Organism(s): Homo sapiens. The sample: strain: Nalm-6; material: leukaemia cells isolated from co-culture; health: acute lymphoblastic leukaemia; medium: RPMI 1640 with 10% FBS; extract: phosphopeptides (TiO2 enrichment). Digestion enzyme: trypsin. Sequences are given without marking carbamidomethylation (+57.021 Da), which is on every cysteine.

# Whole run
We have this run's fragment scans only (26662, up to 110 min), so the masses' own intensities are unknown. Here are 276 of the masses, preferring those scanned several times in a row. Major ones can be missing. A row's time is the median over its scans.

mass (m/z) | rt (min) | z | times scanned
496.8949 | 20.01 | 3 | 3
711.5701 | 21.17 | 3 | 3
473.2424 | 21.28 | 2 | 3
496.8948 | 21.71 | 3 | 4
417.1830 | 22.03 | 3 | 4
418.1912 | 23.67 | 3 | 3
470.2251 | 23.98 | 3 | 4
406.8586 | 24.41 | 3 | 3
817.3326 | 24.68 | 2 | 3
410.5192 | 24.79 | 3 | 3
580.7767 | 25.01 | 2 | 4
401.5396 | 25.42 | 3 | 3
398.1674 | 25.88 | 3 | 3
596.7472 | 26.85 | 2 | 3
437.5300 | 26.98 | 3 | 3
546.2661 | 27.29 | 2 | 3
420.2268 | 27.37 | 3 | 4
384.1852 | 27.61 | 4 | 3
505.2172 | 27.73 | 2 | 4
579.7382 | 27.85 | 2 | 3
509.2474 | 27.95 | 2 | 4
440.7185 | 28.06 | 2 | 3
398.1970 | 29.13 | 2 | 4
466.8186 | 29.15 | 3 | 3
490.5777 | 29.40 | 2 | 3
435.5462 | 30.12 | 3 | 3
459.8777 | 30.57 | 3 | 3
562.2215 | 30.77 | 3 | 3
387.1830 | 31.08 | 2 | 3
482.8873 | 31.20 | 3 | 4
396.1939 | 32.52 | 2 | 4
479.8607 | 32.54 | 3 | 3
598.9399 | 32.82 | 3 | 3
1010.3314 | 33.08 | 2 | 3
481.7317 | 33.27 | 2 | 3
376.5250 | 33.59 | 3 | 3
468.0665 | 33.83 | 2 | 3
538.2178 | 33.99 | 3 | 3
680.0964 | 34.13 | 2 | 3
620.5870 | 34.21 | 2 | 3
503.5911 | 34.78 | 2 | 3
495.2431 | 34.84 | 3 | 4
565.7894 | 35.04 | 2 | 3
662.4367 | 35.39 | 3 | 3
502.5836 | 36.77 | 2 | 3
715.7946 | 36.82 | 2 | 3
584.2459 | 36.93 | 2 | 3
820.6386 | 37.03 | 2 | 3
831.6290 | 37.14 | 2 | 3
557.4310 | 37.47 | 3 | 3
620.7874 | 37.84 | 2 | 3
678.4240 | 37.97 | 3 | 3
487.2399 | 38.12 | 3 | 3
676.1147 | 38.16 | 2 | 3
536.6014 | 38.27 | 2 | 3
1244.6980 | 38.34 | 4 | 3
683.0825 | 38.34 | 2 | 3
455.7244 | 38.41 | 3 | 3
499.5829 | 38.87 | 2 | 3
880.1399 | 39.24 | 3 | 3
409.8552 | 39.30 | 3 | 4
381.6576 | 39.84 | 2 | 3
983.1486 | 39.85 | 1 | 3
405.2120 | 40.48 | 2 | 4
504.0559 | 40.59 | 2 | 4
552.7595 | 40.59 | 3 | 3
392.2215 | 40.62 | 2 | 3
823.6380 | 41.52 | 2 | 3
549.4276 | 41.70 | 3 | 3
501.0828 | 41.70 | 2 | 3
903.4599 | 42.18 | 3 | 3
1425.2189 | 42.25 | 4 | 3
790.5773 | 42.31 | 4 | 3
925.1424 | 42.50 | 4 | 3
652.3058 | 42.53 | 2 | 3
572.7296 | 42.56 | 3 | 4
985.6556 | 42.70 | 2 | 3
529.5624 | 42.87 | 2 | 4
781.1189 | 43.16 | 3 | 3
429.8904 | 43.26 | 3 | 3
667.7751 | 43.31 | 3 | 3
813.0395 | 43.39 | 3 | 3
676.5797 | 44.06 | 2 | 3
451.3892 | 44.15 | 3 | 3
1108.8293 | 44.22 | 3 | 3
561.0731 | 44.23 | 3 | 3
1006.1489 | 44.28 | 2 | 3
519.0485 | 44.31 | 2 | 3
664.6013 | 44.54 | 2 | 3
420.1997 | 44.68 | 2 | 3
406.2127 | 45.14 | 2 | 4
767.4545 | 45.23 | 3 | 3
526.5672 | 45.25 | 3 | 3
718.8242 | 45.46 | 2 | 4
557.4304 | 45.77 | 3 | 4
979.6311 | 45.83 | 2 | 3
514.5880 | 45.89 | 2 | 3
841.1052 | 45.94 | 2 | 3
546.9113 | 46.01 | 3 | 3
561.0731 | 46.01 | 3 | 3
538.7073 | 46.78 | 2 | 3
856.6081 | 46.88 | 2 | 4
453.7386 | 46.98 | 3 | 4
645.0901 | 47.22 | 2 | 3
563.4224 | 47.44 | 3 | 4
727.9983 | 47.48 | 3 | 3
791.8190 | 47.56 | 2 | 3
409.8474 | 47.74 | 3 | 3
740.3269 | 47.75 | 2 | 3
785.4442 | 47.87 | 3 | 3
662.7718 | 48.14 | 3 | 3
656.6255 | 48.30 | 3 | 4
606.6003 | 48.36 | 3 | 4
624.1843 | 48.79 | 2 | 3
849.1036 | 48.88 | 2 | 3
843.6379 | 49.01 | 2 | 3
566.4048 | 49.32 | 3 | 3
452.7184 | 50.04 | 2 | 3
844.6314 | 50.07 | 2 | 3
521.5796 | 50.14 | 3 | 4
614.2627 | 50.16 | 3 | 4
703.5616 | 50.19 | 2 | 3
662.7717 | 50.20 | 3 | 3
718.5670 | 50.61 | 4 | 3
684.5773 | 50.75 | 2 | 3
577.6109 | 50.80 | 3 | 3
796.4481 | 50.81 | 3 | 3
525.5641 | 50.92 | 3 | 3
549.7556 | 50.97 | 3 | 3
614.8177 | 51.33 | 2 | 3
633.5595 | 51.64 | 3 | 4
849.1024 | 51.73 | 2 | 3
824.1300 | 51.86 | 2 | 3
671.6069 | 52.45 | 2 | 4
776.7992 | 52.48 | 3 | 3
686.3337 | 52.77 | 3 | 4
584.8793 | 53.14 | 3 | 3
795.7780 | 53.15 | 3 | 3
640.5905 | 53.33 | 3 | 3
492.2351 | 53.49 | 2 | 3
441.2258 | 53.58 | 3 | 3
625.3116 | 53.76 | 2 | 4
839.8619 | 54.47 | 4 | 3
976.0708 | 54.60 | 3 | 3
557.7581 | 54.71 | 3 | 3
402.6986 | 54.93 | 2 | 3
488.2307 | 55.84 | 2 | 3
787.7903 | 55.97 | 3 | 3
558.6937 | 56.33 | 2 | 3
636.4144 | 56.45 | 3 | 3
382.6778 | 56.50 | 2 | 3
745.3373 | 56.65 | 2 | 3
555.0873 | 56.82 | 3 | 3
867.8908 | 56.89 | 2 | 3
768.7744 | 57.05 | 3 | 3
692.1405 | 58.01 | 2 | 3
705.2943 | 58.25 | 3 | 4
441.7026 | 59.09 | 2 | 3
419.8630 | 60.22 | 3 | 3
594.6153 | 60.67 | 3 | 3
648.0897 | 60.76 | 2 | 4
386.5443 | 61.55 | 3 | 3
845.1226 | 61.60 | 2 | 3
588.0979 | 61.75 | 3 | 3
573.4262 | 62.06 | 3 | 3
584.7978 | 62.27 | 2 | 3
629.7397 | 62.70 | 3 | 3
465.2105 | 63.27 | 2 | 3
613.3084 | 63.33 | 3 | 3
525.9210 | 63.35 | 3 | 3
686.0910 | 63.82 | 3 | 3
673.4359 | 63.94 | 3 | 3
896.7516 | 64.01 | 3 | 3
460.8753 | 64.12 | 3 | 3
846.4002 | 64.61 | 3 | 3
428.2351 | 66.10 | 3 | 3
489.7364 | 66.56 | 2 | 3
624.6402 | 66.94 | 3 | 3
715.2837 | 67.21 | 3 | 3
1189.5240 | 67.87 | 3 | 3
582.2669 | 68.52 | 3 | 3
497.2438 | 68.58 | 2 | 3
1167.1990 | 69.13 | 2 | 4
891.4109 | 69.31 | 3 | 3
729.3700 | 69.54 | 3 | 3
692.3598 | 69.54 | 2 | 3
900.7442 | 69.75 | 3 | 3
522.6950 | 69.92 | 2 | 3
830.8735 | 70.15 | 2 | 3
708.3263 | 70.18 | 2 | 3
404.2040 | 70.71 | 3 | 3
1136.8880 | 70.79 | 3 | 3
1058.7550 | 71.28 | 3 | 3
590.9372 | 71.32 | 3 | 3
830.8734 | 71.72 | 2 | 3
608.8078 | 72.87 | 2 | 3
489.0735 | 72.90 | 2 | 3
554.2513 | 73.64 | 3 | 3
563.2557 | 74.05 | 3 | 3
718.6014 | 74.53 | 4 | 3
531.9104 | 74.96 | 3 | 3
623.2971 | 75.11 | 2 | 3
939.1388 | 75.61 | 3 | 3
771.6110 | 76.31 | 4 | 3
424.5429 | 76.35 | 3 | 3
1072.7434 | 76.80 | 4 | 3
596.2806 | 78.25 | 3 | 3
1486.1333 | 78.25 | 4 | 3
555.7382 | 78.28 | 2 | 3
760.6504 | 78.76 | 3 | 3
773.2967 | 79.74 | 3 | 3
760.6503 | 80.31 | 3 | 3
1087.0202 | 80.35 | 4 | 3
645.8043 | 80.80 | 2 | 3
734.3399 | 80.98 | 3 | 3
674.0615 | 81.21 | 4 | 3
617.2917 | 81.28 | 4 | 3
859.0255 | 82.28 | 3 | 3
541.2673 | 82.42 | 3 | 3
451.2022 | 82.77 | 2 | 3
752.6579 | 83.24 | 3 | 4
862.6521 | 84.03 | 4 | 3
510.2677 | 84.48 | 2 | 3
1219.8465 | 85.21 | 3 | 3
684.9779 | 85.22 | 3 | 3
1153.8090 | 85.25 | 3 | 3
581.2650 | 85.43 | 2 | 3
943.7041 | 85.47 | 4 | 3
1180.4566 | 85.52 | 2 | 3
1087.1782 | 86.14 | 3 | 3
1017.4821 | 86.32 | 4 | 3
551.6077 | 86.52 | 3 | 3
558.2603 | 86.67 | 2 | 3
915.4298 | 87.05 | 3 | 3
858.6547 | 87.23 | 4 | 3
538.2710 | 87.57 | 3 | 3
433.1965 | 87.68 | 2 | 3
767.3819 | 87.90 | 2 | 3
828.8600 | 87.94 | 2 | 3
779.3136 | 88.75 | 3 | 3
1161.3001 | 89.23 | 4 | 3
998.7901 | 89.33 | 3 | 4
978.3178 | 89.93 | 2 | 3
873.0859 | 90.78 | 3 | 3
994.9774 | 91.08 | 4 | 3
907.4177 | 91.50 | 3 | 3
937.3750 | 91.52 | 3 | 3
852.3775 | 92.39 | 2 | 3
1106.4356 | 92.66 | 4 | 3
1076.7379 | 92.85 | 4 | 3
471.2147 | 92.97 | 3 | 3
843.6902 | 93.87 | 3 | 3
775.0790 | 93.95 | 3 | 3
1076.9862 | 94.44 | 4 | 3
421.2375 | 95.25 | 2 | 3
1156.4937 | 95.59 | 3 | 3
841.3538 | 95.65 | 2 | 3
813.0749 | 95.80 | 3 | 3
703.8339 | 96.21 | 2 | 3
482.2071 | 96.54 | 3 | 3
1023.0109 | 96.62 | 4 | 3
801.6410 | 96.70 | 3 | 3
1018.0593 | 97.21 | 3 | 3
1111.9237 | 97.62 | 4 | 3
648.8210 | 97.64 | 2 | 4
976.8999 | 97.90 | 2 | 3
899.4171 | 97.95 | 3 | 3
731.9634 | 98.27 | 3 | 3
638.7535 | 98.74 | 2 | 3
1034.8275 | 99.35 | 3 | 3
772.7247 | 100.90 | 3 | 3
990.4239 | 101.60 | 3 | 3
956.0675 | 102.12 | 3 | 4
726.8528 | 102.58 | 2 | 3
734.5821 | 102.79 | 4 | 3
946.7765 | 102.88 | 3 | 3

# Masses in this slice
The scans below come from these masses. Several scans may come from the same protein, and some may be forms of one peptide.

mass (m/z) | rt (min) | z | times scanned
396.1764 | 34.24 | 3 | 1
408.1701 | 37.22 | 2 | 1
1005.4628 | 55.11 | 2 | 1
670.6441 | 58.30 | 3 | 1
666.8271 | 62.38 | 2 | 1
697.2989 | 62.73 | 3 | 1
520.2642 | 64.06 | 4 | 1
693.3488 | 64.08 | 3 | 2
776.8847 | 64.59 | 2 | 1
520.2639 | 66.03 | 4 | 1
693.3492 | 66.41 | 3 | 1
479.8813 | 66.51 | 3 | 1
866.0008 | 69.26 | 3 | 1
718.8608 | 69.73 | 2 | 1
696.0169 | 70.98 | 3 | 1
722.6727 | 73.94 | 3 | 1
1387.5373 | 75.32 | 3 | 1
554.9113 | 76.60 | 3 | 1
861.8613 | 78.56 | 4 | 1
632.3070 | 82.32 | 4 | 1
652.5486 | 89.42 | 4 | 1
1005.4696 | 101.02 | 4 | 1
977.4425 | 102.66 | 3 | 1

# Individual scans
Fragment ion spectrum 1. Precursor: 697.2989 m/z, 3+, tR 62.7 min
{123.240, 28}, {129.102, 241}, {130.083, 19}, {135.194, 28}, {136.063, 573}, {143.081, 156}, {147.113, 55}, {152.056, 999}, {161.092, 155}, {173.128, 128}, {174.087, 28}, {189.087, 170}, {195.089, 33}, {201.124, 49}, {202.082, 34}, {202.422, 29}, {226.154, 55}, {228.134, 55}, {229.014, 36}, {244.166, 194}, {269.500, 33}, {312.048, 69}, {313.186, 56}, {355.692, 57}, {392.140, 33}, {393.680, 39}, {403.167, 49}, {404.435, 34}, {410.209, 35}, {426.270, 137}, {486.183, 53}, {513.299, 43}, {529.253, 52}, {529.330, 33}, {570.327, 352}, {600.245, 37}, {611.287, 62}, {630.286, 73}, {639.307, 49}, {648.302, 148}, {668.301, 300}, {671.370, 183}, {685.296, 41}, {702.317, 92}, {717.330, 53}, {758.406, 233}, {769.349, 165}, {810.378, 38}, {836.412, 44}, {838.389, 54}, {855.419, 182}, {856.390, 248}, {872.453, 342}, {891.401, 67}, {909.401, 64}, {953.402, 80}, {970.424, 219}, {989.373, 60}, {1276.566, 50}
Peak identities: y1-H2O 129.102, y1 147.113, a2 161.092, internal SL-CO 173.128, internal NS-CO 174.087, b2 189.087, internal HG 195.089, internal SL 201.124, internal NS 202.082, y2-H2O 226.154, internal LN 228.134, y2 244.166, y3-H3PO4 313.186, y4-H3PO4 426.270, y5-H3PO4 513.299, y6-H3PO4 570.327, y5 611.287, y6 668.301, y7-H3PO4 671.370, y8-H3PO4 758.406, y7 769.349, y16-H3PO4++ 810.378, y8 856.390, y9-H3PO4 872.453, b10-H3PO4 909.401, y9-NH3 953.402, y9 970.424, b10-H2O 989.373
Interpretation: STPSHGS[Phospho]VSSLNSTGSLS[Phospho]PK - 0.60; STPSHGSVS[Phospho]SLNSTGSLS[Phospho]PK - 0.25; STPS[Phospho]HGSVSSLNSTGSLS[Phospho]PK - 0.10
Localization is not certain.
From: Epidermal growth factor receptor substrate 15-like 1 (EPS15L1, Q9UBC2)

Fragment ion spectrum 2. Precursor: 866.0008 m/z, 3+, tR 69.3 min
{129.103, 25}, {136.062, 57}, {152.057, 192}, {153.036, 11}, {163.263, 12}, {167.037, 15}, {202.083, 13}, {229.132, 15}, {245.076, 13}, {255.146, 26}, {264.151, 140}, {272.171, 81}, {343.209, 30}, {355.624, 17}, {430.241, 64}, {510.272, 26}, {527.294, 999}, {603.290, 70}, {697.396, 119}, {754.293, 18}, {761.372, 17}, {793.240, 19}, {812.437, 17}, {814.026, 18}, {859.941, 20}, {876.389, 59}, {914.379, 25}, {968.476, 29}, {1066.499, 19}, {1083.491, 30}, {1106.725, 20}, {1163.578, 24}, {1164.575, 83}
Peak identities: internal SN 202.083, internal DE 245.076, y2-NH3 255.146, y5++ 264.151, y2 272.171, y3 343.209, y4 430.241, y5-NH3 510.272, y5 527.294, b5 603.290, y7 697.396, b7 761.372, y8 812.437, b8 876.389, y10-H3PO4 968.476
Interpretation: KSNCLGTDEDS[Phospho]QDS[Phospho]SDGIPSAPR - 0.50; KSNCLGTDEDS[Phospho]QDSS[Phospho]DGIPSAPR - 0.45
Localization is not certain.
From: Histone acetyltransferase KAT5 (KAT5, Q92993)

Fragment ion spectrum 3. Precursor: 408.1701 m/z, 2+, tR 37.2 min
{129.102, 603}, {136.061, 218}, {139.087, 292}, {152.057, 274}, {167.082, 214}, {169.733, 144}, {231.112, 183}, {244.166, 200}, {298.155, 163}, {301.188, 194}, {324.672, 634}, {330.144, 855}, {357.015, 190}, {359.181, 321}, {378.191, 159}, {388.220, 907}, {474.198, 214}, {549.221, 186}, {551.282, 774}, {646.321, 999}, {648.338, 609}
Peak identities: y1-H2O 129.102, b2-H3PO4 167.082, y2 244.166, y3 301.188, y6++ 324.672, b3-H3PO4 330.144, p-H3PO4++ 359.181, y4 388.220, b5-H3PO4 474.198, y5 551.282, y6 648.338
Interpretation: S[Phospho]PYSGPK - 0.99
From: RNA-binding protein 39 (RBM39, Q14498)

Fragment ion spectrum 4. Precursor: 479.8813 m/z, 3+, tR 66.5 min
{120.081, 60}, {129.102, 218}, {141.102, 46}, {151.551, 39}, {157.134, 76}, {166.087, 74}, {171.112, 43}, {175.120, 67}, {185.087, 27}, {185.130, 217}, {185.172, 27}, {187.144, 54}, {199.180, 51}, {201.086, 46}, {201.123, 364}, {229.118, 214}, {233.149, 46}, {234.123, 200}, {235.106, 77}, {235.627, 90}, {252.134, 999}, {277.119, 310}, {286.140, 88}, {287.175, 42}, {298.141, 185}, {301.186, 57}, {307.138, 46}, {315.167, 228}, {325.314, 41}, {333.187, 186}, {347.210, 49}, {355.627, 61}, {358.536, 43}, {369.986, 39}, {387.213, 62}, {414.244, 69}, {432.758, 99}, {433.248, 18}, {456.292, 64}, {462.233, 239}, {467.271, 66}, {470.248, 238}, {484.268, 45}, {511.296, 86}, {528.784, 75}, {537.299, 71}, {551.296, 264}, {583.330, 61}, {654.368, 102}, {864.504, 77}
Peak identities: a2 141.102, y1 175.120, y4++ 235.627, y3 333.187, y8++ 432.758, y9-H3PO4++ 467.271, y4 470.248, y5 583.330, y6 654.368, y8 864.504
Interpretation: APS[Phospho]AS[Phospho]PLALHASR - 0.99
From: MICAL-like protein 1 (MICALL1, Q8N3F8)

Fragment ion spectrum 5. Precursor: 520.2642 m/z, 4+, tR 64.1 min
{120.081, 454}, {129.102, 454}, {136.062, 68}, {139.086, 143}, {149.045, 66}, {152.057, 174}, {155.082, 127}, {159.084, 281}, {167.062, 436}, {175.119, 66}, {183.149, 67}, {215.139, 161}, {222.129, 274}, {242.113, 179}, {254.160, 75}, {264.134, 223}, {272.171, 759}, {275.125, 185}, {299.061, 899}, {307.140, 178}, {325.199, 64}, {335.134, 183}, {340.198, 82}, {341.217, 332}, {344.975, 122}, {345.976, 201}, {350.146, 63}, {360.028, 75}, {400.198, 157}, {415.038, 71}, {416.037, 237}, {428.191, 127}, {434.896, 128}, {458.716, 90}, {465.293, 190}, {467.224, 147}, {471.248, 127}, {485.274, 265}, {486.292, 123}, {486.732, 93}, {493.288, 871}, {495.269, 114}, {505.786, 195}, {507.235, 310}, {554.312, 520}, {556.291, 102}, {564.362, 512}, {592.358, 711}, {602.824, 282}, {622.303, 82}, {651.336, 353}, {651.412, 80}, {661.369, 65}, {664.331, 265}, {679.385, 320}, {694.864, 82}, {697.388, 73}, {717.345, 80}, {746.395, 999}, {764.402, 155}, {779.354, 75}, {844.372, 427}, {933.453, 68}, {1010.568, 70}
Peak identities: y1 175.119, internal SPG 242.113, b2 254.160, y2 272.171, b3 325.199, b7++ 340.198, internal PGSW 428.191, a5 465.293, y13+++ 467.224, y9++ 486.732, b5 493.288, y5-H3PO4 495.269, internal PGSWK 556.291, a6 564.362, b6 592.358, y13-H3PO4++ 651.336, b7 679.385, y8-H3PO4 746.395, y8 844.372
Interpretation: RPAPAVSPGSWKPGPPGS[Phospho]PR - 0.98
From: Chromosome alignment-maintaining phosphoprotein 1 (CHAMP1, Q96JM3)

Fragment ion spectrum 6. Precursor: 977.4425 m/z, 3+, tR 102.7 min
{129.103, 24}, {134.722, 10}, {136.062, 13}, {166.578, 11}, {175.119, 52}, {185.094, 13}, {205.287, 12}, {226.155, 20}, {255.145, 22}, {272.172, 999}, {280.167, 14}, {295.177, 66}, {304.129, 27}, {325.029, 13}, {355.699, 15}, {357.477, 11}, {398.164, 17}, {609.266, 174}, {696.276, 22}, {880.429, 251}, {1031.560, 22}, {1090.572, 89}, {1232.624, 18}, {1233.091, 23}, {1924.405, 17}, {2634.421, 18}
Peak identities: y1 175.119, internal PK 226.155, y2-NH3 255.145, y2 272.172, b3-H3PO4 304.129, internal PGAGD 398.164, b6-H3PO4 696.276, y10 880.429, y12 1090.572
Interpretation: SFS[Phospho]PKS[Phospho]PLELGEKLS[Phospho]PLPGGPGAGDPR - 0.40; S[Phospho]FSPKS[Phospho]PLELGEKLS[Phospho]PLPGGPGAGDPR - 0.15; something unlisted - 0.45
Localization is not certain.
From: NGFI-A-binding protein 2 (NAB2, Q15742), if the peptide is right

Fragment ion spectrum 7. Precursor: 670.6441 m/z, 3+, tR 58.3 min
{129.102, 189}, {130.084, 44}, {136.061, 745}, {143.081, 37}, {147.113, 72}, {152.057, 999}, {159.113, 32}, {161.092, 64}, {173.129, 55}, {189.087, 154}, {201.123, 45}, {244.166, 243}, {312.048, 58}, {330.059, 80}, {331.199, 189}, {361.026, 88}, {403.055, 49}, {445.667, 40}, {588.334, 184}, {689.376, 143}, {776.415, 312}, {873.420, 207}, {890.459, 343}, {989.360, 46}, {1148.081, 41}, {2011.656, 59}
Peak identities: y1-H2O 129.102, y1-NH3 130.084, y1 147.113, a2 161.092, internal SL-CO 173.129, b2 189.087, internal SL 201.123, y2 244.166, y3 331.199, y6 588.334, y7 689.376, y8 776.415, y9 890.459
Interpretation: STPSHGS[Phospho]VSSLNSTGSLSPK - 0.30; STPS[Phospho]HGSVSSLNSTGSLSPK - 0.25; STPSHGSVS[Phospho]SLNSTGSLSPK - 0.20; STPSHGSVSS[Phospho]LNSTGSLSPK - 0.10; something unlisted - 0.15
Localization is not certain.
From: Epidermal growth factor receptor substrate 15-like 1 (EPS15L1, Q9UBC2)

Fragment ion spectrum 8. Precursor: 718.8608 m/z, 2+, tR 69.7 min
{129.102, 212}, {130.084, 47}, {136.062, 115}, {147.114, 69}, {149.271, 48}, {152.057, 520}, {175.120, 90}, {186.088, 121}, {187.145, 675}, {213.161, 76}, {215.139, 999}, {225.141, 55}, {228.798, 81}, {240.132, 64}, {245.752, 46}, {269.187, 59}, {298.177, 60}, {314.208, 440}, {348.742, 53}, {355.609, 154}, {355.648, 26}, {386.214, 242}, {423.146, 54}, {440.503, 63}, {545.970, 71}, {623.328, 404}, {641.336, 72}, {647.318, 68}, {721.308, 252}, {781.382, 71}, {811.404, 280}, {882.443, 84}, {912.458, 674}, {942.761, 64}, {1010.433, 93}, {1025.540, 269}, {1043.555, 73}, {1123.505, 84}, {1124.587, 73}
Peak identities: y1 175.120, a2 187.145, internal LV 213.161, b2 215.139, b3 314.208, y3 386.214, y6-H3PO4 623.328, y6 721.308, y8-H3PO4 811.404, y9-H3PO4 912.458, y9 1010.433, y10-H3PO4 1025.540, y10 1123.505
Interpretation: TLVITSTPAS[Phospho]PNR - 0.98
From: Guanine nucleotide exchange factor for Rab-3A (RAB3IL1, Q8TBN0)

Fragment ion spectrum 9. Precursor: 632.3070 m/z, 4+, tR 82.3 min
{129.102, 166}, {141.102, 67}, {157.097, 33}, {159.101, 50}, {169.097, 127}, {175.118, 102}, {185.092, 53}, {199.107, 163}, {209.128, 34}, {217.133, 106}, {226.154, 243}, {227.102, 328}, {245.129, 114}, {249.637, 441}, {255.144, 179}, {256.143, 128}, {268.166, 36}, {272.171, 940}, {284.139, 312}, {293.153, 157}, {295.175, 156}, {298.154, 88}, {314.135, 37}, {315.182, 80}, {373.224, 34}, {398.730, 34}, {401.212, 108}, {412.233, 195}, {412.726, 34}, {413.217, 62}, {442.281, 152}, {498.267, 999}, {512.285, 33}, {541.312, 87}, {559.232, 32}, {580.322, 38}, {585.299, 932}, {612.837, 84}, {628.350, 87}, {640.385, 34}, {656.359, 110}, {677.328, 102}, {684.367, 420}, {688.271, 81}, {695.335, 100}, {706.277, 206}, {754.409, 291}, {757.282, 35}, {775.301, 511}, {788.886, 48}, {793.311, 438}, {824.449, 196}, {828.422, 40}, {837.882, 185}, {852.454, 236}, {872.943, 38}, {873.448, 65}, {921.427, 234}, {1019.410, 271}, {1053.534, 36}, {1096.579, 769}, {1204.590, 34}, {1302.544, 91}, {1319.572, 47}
Peak identities: internal PA-CO 141.102, internal PS-CO 157.097, internal PA 169.097, y1 175.118, internal PS 185.092, internal PE-CO 199.107, b2-NH3 209.128, internal PF-CO 217.133, b2 226.154, internal PE 227.102, internal PF 245.129, y4++ 249.637, y2-NH3 255.144, internal PW-CO 256.143, internal PAV 268.166, y2 272.171, internal PW 284.139, y5++ 293.153, b3-H3PO4 295.175, internal PSE 314.135, internal WK 315.182, internal KPF 373.224, y3 401.212, internal PWK 412.233, internal PFPA 413.217, y4 498.267, internal PFPAV 512.285, b5-H2O 559.232, y5 585.299, y11++ 612.837, internal PWKPF 656.359, y6 684.367, b6-H2O 688.271, b7-H3PO4 695.335, b6 706.277, y13++ 754.409, b7-H2O 775.301, b14-H3PO4++ 788.886, b7 793.311, b14++ 837.882, y8 852.454, b16-H3PO4++ 872.943, b16-H3PO4++ isotope 873.448, b9-H3PO4 921.427, b9 1019.410, y10 1096.579, b11 1302.544
Interpretation: KPS[Phospho]PSESPEPWKPFPAVSPEPR - 0.98
From: Chromosome alignment-maintaining phosphoprotein 1 (CHAMP1, Q96JM3)

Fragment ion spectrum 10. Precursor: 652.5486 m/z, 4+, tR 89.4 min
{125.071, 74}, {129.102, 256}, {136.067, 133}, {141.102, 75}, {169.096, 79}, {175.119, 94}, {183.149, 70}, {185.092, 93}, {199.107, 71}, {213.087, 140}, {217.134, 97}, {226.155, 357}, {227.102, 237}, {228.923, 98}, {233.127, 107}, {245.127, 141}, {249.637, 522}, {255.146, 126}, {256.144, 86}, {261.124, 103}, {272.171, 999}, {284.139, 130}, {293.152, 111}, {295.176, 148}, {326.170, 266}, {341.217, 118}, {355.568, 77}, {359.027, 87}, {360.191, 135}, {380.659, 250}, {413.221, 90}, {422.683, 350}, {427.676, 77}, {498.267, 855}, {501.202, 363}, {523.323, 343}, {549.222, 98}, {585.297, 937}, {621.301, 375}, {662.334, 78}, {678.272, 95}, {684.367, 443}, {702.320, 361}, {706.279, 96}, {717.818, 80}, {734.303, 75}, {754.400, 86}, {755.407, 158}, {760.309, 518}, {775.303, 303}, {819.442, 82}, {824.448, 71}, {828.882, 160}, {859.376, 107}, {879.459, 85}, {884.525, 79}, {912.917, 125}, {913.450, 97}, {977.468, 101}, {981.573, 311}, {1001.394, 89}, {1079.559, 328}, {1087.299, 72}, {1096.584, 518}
Peak identities: internal PA-CO 141.102, internal PA 169.096, y1 175.119, internal PS 185.092, internal PE-CO 199.107, internal PF-CO 217.134, b2 226.155, internal PE 227.102, internal PF 245.127, y4++ 249.637, y2-NH3 255.146, internal PW-CO 256.144, y2 272.171, internal PW 284.139, y5++ 293.152, b3-H3PO4 295.176, internal PFPA 413.221, y4 498.267, b9-H3PO4++ 501.202, y5 585.297, y6 684.367, b6 706.279, y13++ 754.400, y7 755.407, b7-H3PO4 775.303, b14-H3PO4++ 828.882, b16-H3PO4++ 912.917, b9-H3PO4 1001.394, y10-NH3 1079.559, y10 1096.584
Interpretation: KPS[Phospho]PSES[Phospho]PEPWKPFPAVSPEPR selected as M+1 - 0.90
From: Chromosome alignment-maintaining phosphoprotein 1 (CHAMP1, Q96JM3)

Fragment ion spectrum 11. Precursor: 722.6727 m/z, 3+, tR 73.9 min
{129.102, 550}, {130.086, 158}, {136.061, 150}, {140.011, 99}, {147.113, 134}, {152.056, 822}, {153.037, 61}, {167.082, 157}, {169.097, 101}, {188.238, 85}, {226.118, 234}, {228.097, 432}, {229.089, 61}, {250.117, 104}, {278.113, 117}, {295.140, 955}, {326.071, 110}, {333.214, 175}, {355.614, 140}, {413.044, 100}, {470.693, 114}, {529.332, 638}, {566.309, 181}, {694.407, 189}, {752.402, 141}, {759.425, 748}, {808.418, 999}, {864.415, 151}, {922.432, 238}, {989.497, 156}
Peak identities: y1-H2O 129.102, y1-NH3 130.086, y1 147.113, internal PA 169.097, internal PQ 226.118, b3-H3PO4 228.097, b3 326.071, y3 333.214, y5 529.332, internal PAFHL 566.309, internal PAFHLK 694.407, y14-H3PO4++ 759.425, y14++ 808.418, y8 922.432
Interpretation: SAS[Phospho]PQPAFHLKPDT[Phospho]PVSVK - 0.65; S[Phospho]ASPQPAFHLKPDT[Phospho]PVSVK - 0.25
Localization is not certain.
From: Protocadherin-9 (PCDH9, Q9HC56)

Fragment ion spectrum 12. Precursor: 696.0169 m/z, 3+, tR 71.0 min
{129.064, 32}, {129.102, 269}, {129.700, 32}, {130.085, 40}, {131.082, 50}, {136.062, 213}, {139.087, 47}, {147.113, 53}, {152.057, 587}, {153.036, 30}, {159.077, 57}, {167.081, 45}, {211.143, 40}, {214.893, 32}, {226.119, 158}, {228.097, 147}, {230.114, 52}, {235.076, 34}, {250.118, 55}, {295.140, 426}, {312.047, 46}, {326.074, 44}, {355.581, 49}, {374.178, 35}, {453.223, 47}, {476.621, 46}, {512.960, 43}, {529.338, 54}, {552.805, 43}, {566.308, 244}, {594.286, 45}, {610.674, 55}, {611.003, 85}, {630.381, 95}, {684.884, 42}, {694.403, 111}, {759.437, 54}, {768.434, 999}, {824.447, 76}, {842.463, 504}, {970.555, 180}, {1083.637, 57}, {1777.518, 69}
Peak identities: y1-H2O 129.102, y1-NH3 130.085, a2 131.082, y1 147.113, b2 159.077, internal PQ 226.119, b3-H3PO4 228.097, b3 326.074, b9-H3PO4++ 453.223, y5 529.338, internal PAFHL 566.308, y6 630.381, internal PAFHLK 694.403, y14++ 768.434, y8-H2O 824.447, y8 842.463, y9 970.555, y10 1083.637
Interpretation: SAS[Phospho]PQPAFHLKPDTPVSVK - 0.95
From: Protocadherin-9 (PCDH9, Q9HC56)

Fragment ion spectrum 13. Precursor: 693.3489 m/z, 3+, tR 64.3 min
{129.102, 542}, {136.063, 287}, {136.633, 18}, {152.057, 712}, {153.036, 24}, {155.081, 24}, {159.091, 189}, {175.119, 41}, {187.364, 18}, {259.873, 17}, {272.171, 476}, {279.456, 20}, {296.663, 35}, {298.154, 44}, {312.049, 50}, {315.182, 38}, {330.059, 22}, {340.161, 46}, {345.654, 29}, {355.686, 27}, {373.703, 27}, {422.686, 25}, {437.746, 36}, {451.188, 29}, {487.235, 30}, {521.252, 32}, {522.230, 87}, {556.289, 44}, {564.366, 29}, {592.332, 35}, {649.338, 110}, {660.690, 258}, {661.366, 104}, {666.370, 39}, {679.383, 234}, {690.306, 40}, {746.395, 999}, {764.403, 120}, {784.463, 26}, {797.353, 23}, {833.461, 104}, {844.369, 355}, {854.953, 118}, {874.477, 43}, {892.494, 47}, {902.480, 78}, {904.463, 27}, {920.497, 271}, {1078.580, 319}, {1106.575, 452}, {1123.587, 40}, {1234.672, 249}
Same neutral mass as scan 5, at another charge and at about the same time. Shared peaks include that scan's b7, y1, y2 and y8.
Peak identities: internal PG 155.081, imm W 159.091, y1 175.119, y2 272.171, y6-H3PO4++ 296.663, internal WK 315.182, y6++ 345.654, y8-H3PO4++ 373.703, y8++ 422.686, y9-H3PO4++ 437.746, internal PGSWK 556.289, y7-H3PO4 649.338, p-H3PO4+++ 660.690, b7-H2O 661.366, b13++ 666.370, b7 679.383, y6 690.306, y8-H3PO4 746.395, b9 833.461, y8 844.369, b18-H3PO4++ 854.953, y9-H3PO4 874.477, a10 892.494, b10-H2O 902.480, b10 920.497, a11 1078.580, b11 1106.575, b12 1234.672
Interpretation: RPAPAVSPGSWKPGPPGS[Phospho]PR - 0.90
From: Chromosome alignment-maintaining phosphoprotein 1 (CHAMP1, Q96JM3)

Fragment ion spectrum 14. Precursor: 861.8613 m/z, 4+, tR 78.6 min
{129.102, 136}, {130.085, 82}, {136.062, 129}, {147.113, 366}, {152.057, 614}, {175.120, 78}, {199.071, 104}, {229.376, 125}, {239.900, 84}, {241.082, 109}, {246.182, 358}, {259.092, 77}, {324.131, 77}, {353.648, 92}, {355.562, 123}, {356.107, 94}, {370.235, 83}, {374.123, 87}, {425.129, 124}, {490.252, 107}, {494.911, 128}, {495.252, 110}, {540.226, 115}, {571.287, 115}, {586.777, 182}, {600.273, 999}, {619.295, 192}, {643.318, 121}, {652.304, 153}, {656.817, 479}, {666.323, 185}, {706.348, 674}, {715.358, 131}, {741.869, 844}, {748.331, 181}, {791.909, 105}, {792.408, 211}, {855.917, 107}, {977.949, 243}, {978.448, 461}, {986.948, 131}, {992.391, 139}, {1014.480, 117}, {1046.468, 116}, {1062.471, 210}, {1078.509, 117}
Peak identities: no assignments
Interpretation: unassigned

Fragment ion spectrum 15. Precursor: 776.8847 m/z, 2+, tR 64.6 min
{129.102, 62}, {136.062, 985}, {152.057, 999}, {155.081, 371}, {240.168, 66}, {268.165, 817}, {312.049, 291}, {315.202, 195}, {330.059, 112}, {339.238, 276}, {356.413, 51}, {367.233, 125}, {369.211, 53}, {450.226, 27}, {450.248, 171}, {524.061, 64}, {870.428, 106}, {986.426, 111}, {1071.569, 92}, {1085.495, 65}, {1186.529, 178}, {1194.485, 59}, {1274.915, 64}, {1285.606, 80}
Peak identities: y1-H2O 129.102, b2 155.081, a3 240.168, b3 268.165, y3 315.202, a4 339.238, b4 367.233, y9 986.426, y10 1085.495, y11 1186.529, y12 1285.606
Interpretation: PGLVTVTSSQST[Phospho]PAK - 0.35; PGLVTVTSSQS[Phospho]TPAK - 0.15; PGLVTVTSS[Phospho]QSTPAK - 0.15; PGLVTVTS[Phospho]SQSTPAK - 0.10; something unlisted - 0.25
Localization is not certain.
From: Denticleless protein homolog (DTL, Q9NZJ0), if the peptide is right

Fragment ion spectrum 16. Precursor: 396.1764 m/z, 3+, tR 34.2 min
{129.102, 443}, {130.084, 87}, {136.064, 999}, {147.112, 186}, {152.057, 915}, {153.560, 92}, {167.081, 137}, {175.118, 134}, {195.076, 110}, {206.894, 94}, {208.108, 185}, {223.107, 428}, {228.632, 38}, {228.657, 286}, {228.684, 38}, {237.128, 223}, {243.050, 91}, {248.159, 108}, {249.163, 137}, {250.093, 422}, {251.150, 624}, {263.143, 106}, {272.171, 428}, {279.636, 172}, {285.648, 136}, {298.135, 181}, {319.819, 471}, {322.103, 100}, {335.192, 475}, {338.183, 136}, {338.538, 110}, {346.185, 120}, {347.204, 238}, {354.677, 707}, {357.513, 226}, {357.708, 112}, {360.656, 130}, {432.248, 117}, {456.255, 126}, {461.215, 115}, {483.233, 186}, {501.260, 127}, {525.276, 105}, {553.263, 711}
Peak identities: y1-H2O 129.102, y1-NH3 130.084, y1 147.112, y2 248.159, b2 251.150, y3 335.192, b3 338.183, y4 432.248, b4-H2O 483.233, y5-H3PO4 501.260
Interpretation: LHSYSS[Phospho]PSTK - 0.75; LHSYS[Phospho]SPSTK - 0.20
Localization is not certain.
From: RNA-binding protein 15 (RBM15, Q96T37)

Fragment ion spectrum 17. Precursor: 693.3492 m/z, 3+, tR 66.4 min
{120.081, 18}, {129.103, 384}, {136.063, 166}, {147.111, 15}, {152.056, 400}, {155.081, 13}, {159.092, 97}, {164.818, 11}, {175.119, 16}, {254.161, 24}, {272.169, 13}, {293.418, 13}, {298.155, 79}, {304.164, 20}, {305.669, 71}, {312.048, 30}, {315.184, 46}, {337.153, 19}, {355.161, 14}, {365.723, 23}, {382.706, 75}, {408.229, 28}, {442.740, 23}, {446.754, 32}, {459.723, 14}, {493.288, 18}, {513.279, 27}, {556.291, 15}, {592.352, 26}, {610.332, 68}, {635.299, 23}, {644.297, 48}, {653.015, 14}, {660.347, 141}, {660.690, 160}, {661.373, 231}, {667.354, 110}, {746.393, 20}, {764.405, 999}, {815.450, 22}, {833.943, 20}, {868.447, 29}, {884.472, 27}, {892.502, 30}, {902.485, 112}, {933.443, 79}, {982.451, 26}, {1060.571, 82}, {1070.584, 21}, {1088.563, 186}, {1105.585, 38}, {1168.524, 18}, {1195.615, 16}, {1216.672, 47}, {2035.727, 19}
Same neutral mass as scan 5, in a different charge state, but 2 min later. A modification may sit on another residue here, which would move the fragments between the two sites. Shared peaks include that scan's b2, b5, b6, y1 and y2.
Peak identities: internal PG 155.081, imm W 159.092, y1 175.119, b2 254.161, y2 272.169, y6++ 305.669, internal WK 315.184, y8++ 382.706, b9-H3PO4++ 408.229, y9++ 446.754, b5 493.288, y5 513.279, internal PGSWK 556.291, b6 592.352, y6 610.332, y13++ 660.347, p-H3PO4+++ 660.690, b7-H3PO4 661.373, y7 667.354, y8-H2O 746.393, y8 764.405, b9-H3PO4 815.450, y9 892.502, b10-H3PO4 902.485, b10-H2O 982.451, y10-H2O 1060.571, b11-H3PO4 1088.563, b11-H2O 1168.524
Interpretation: RPAPAVS[Phospho]PGSWKPGPPGSPR - 0.99
From: Chromosome alignment-maintaining phosphoprotein 1 (CHAMP1, Q96JM3)

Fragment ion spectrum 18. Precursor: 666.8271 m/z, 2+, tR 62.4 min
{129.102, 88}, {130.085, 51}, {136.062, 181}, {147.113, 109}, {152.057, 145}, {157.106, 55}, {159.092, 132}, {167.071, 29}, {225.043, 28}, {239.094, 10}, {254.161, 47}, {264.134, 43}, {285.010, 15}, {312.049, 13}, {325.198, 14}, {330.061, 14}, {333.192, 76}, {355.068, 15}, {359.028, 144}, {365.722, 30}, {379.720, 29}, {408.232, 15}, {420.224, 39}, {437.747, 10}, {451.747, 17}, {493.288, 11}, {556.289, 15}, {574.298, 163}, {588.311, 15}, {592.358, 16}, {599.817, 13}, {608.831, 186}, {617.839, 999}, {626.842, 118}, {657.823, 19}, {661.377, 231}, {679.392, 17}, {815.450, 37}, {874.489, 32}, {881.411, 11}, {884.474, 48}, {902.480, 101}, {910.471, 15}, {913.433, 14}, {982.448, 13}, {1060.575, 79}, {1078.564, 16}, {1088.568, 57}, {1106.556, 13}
Against scan 17, the neutral mass is about 745.39 Da lighter. Shared peaks include scan 17's b2, b5 and b6. Moved by the same mass: that scan's y9 to 147.113 (y1 here).
Peak identities: y1-H2O 129.102, y1-NH3 130.085, y1 147.113, imm W 159.092, b2 254.161, b3 325.198, y2 333.192, b8-H3PO4++ 379.720, b9-H3PO4++ 408.232, y3 420.224, b10-H3PO4++ 451.747, b5 493.288, y5-H2O 556.289, y5 574.298, b6 592.358, p-H3PO4++ 617.839, p-H2O++ 657.823, b7-H3PO4 661.377, b9-H3PO4 815.450, b10-H3PO4 902.480, y9-H3PO4 910.471, b9 913.433, b10-H2O 982.448, y11-H3PO4 1078.564, b11-H3PO4 1088.568
Interpretation: RPAPAVS[Phospho]PGSWK - 0.99
From: Chromosome alignment-maintaining phosphoprotein 1 (CHAMP1, Q96JM3)

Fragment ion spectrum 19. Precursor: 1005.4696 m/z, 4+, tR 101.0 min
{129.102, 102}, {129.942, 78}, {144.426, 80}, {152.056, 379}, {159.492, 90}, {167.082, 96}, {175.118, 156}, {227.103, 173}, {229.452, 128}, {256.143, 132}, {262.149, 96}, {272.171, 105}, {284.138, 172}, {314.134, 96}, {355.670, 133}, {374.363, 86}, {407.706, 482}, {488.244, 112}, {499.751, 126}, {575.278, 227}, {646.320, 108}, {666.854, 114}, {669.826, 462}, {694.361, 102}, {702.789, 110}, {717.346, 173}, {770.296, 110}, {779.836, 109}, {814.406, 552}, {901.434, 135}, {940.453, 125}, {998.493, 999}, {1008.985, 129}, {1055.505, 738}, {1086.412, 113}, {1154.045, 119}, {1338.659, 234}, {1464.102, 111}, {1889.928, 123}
Peak identities: y1 175.118, internal PE 227.103, internal PW-CO 256.143, y2 262.149, internal PW 284.138, internal PES 314.134, y8++ 407.706, y4 488.244, y10++ 499.751, y5 575.278, y6 646.320, y13++ 669.826, y7 717.346, y8 814.406, y9 901.434, b8 940.453, y10 998.493, y11 1055.505, y13 1338.659, y19-NH3 1889.928
Interpretation: QSHFPETLGPPSASS[Phospho]PESPVLAASPEPWGPSPAASPESR - 0.25; QSHFPETLGPPSASSPES[Phospho]PVLAASPEPWGPSPAASPESR - 0.25; QSHFPETLGPPSASSPESPVLAAS[Phospho]PEPWGPSPAASPESR - 0.25; QSHFPETLGPPSAS[Phospho]SPESPVLAASPEPWGPSPAASPESR - 0.05; something unlisted - 0.20
Localization is not certain.
From: Chromosome alignment-maintaining phosphoprotein 1 (CHAMP1, Q96JM3), if the peptide is right

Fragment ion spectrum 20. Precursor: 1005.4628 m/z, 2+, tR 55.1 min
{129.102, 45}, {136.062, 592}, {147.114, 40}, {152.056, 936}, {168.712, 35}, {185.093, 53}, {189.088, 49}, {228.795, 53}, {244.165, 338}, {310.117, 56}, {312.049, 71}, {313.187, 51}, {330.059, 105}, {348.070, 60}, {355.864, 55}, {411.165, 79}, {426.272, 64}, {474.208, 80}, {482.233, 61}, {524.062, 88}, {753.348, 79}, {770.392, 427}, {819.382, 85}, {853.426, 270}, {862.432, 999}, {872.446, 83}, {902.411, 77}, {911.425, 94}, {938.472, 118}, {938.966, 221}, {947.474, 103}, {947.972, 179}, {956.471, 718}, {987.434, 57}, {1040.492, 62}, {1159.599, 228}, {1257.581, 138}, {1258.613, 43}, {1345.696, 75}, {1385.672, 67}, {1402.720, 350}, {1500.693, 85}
Peak identities: y1-H2O 129.102, y1 147.114, internal PS 185.093, b2 189.088, y2 244.165, y3-H3PO4 313.187, y3 411.165, y4-H3PO4 426.272, b8 753.348, y16-H3PO4++ 770.392, y16++ 819.382, y18-H3PO4++ 862.432, y9-H3PO4 872.446, y18-H2O++ 902.411, y18++ 911.425, p-H3PO4++ 956.471, b11 1040.492, y12-H3PO4 1159.599, y12 1257.581, y14-H3PO4 1345.696, y15-H3PO4 1402.720, y15 1500.693
Interpretation: STPSHGSVSSLNSTGSLS[Phospho]PK - 0.95
From: Epidermal growth factor receptor substrate 15-like 1 (EPS15L1, Q9UBC2)

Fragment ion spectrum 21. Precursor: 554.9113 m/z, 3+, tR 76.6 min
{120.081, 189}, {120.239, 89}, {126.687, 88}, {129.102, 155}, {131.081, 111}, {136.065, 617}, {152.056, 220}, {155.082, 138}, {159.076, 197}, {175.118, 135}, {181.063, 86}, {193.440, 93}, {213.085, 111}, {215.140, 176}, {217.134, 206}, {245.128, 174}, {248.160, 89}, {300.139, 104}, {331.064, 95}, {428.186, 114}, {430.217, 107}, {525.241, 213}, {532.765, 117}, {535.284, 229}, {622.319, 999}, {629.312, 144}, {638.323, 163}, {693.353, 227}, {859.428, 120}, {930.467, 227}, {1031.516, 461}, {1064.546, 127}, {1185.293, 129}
Peak identities: imm F 120.081, a2 131.081, b2 159.076, y1 175.118, internal PF-CO 217.134, internal PF 245.128, internal AMP 300.139, y9-H3PO4++ 430.217, y5 535.284, y6 622.319, y13-H3PO4++ 638.323, y7 693.353, y9-H3PO4 859.428, y10-H3PO4 930.467, y11-H3PO4 1031.516
Interpretation: SAMPFTAS[Phospho]PASSTTAR - 0.99
From: PDZ and LIM domain protein 1 (PDLIM1, O00151)

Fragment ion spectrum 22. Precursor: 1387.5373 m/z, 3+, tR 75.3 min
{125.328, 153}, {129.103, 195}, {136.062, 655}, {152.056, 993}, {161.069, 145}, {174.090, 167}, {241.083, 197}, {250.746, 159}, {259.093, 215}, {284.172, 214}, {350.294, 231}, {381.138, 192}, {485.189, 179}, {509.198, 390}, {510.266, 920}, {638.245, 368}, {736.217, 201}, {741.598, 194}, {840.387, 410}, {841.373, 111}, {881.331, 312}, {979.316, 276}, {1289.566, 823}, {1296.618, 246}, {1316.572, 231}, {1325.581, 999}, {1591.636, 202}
Peak identities: y1-H2O 129.103, y2 284.172, b4-H3PO4 381.138, b5-H3PO4 509.198, y4 510.266, b6-H3PO4 638.245, b6 736.217, y7 840.387, b8-H3PO4 881.331, b8 979.316, y22++ 1289.566, y23-NH3++ 1316.572, y28++ 1591.636
Interpretation: [Gln->pyro-Glu]-QAS[Phospho]EQENEDSMAEAPESNHPEDQETMETISQDPEHK - 0.60; something unlisted - 0.40
From: tRNA (adenine(58)-N(1))-methyltransferase non-catalytic subunit TRM6 (TRMT6, Q9UJA5), if the peptide is right

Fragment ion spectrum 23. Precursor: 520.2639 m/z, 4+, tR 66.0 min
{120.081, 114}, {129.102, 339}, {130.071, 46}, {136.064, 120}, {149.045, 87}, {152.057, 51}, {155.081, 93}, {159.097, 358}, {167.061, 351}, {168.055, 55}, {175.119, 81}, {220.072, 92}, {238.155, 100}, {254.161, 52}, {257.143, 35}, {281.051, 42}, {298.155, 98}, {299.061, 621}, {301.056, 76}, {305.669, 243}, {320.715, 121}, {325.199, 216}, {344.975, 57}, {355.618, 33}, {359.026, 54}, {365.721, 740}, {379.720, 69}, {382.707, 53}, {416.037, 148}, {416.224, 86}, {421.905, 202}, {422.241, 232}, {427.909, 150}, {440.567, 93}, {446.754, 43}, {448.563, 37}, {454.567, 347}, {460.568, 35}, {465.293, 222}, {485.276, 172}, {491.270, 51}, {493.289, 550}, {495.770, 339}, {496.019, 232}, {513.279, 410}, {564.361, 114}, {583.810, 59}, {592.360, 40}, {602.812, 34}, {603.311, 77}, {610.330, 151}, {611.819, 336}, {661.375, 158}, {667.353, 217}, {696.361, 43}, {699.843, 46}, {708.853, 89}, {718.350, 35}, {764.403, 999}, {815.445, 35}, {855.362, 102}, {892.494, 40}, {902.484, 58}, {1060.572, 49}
Same neutral mass as scan 17, at another charge and at about the same time. Shared peaks include that scan's y5, y6, y6++, y7, y8, y8++, y9 and y9++.
Peak identities: internal PG 155.081, y1 175.119, b2 254.161, y5++ 257.143, y6++ 305.669, b3 325.199, b8-H3PO4++ 379.720, y8++ 382.707, y4 416.224, y13+++ 440.567, y9++ 446.754, a5 465.293, b5 493.289, p-H3PO4++++ 495.770, p-H3PO4++++ isotope 496.019, y5 513.279, a6 564.361, b6 592.360, y12-H2O++ 602.812, y12-NH3++ 603.311, y6 610.330, y12++ 611.819, b7-H3PO4 661.375, y7 667.353, y8 764.403, b9-H3PO4 815.445, y9 892.494, b10-H3PO4 902.484, y10-H2O 1060.572
Interpretation: RPAPAVS[Phospho]PGSWKPGPPGSPR - 0.99
From: Chromosome alignment-maintaining phosphoprotein 1 (CHAMP1, Q96JM3)

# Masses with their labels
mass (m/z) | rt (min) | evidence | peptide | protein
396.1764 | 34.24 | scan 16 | LHSYSS[Phospho]PSTK (site uncertain) | RBM15
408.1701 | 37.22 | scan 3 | S[Phospho]PYSGPK | RBM39
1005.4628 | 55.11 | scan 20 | STPSHGSVSSLNSTGSLS[Phospho]PK | EPS15L1
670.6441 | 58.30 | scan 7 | STPSHGS[Phospho]VSSLNSTGSLSPK (site uncertain) | EPS15L1
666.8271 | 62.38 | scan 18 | RPAPAVS[Phospho]PGSWK | CHAMP1
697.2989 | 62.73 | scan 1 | STPSHGS[Phospho]VSSLNSTGSLS[Phospho]PK (site uncertain) | EPS15L1
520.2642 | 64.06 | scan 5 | RPAPAVSPGSWKPGPPGS[Phospho]PR | CHAMP1
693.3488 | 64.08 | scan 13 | RPAPAVSPGSWKPGPPGS[Phospho]PR | CHAMP1
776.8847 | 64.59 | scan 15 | PGLVTVTSSQST[Phospho]PAK (only a guess) | DTL, if the peptide is right
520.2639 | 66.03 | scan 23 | RPAPAVS[Phospho]PGSWKPGPPGSPR | CHAMP1
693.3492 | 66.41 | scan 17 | RPAPAVS[Phospho]PGSWKPGPPGSPR | CHAMP1
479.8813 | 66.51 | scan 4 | APS[Phospho]AS[Phospho]PLALHASR | MICALL1
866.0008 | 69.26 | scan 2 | KSNCLGTDEDS[Phospho]QDS[Phospho]SDGIPSAPR (site uncertain) | KAT5
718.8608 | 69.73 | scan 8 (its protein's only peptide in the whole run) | TLVITSTPAS[Phospho]PNR | RAB3IL1 (rests on one peptide)
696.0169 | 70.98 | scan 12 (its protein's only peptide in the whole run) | SAS[Phospho]PQPAFHLKPDTPVSVK | PCDH9 (rests on one peptide)
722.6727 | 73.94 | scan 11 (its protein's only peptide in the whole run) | SAS[Phospho]PQPAFHLKPDT[Phospho]PVSVK (site uncertain) | PCDH9 (rests on one peptide)
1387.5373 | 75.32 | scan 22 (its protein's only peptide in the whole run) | [Gln->pyro-Glu]-QAS[Phospho]EQENEDSMAEAPESNHPEDQETMETISQDPEHK (uncertain) | TRMT6, if the peptide is right (rests on one peptide)
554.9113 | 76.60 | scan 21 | SAMPFTAS[Phospho]PASSTTAR | PDLIM1
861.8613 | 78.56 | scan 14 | unknown | -
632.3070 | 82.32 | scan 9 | KPS[Phospho]PSESPEPWKPFPAVSPEPR | CHAMP1
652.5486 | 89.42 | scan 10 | KPS[Phospho]PSES[Phospho]PEPWKPFPAVSPEPR selected as M+1 | CHAMP1
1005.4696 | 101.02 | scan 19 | QSHFPETLGPPSASS[Phospho]PESPVLAASPEPWGPSPAASPESR (only a guess) | CHAMP1, if the peptide is right
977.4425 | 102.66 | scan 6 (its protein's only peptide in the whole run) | SFS[Phospho]PKS[Phospho]PLELGEKLS[Phospho]PLPGGPGAGDPR (only a guess) | NAB2, if the peptide is right (rests on one peptide)

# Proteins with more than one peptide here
- Scans 5, 9, 10, 13, 17, 18 and 23: 3 peptides of Chromosome alignment-maintaining phosphoprotein 1 (CHAMP1, Q96JM3). These scans cover residues 280-321 of its 812 residues. Scan 19 may belong here too.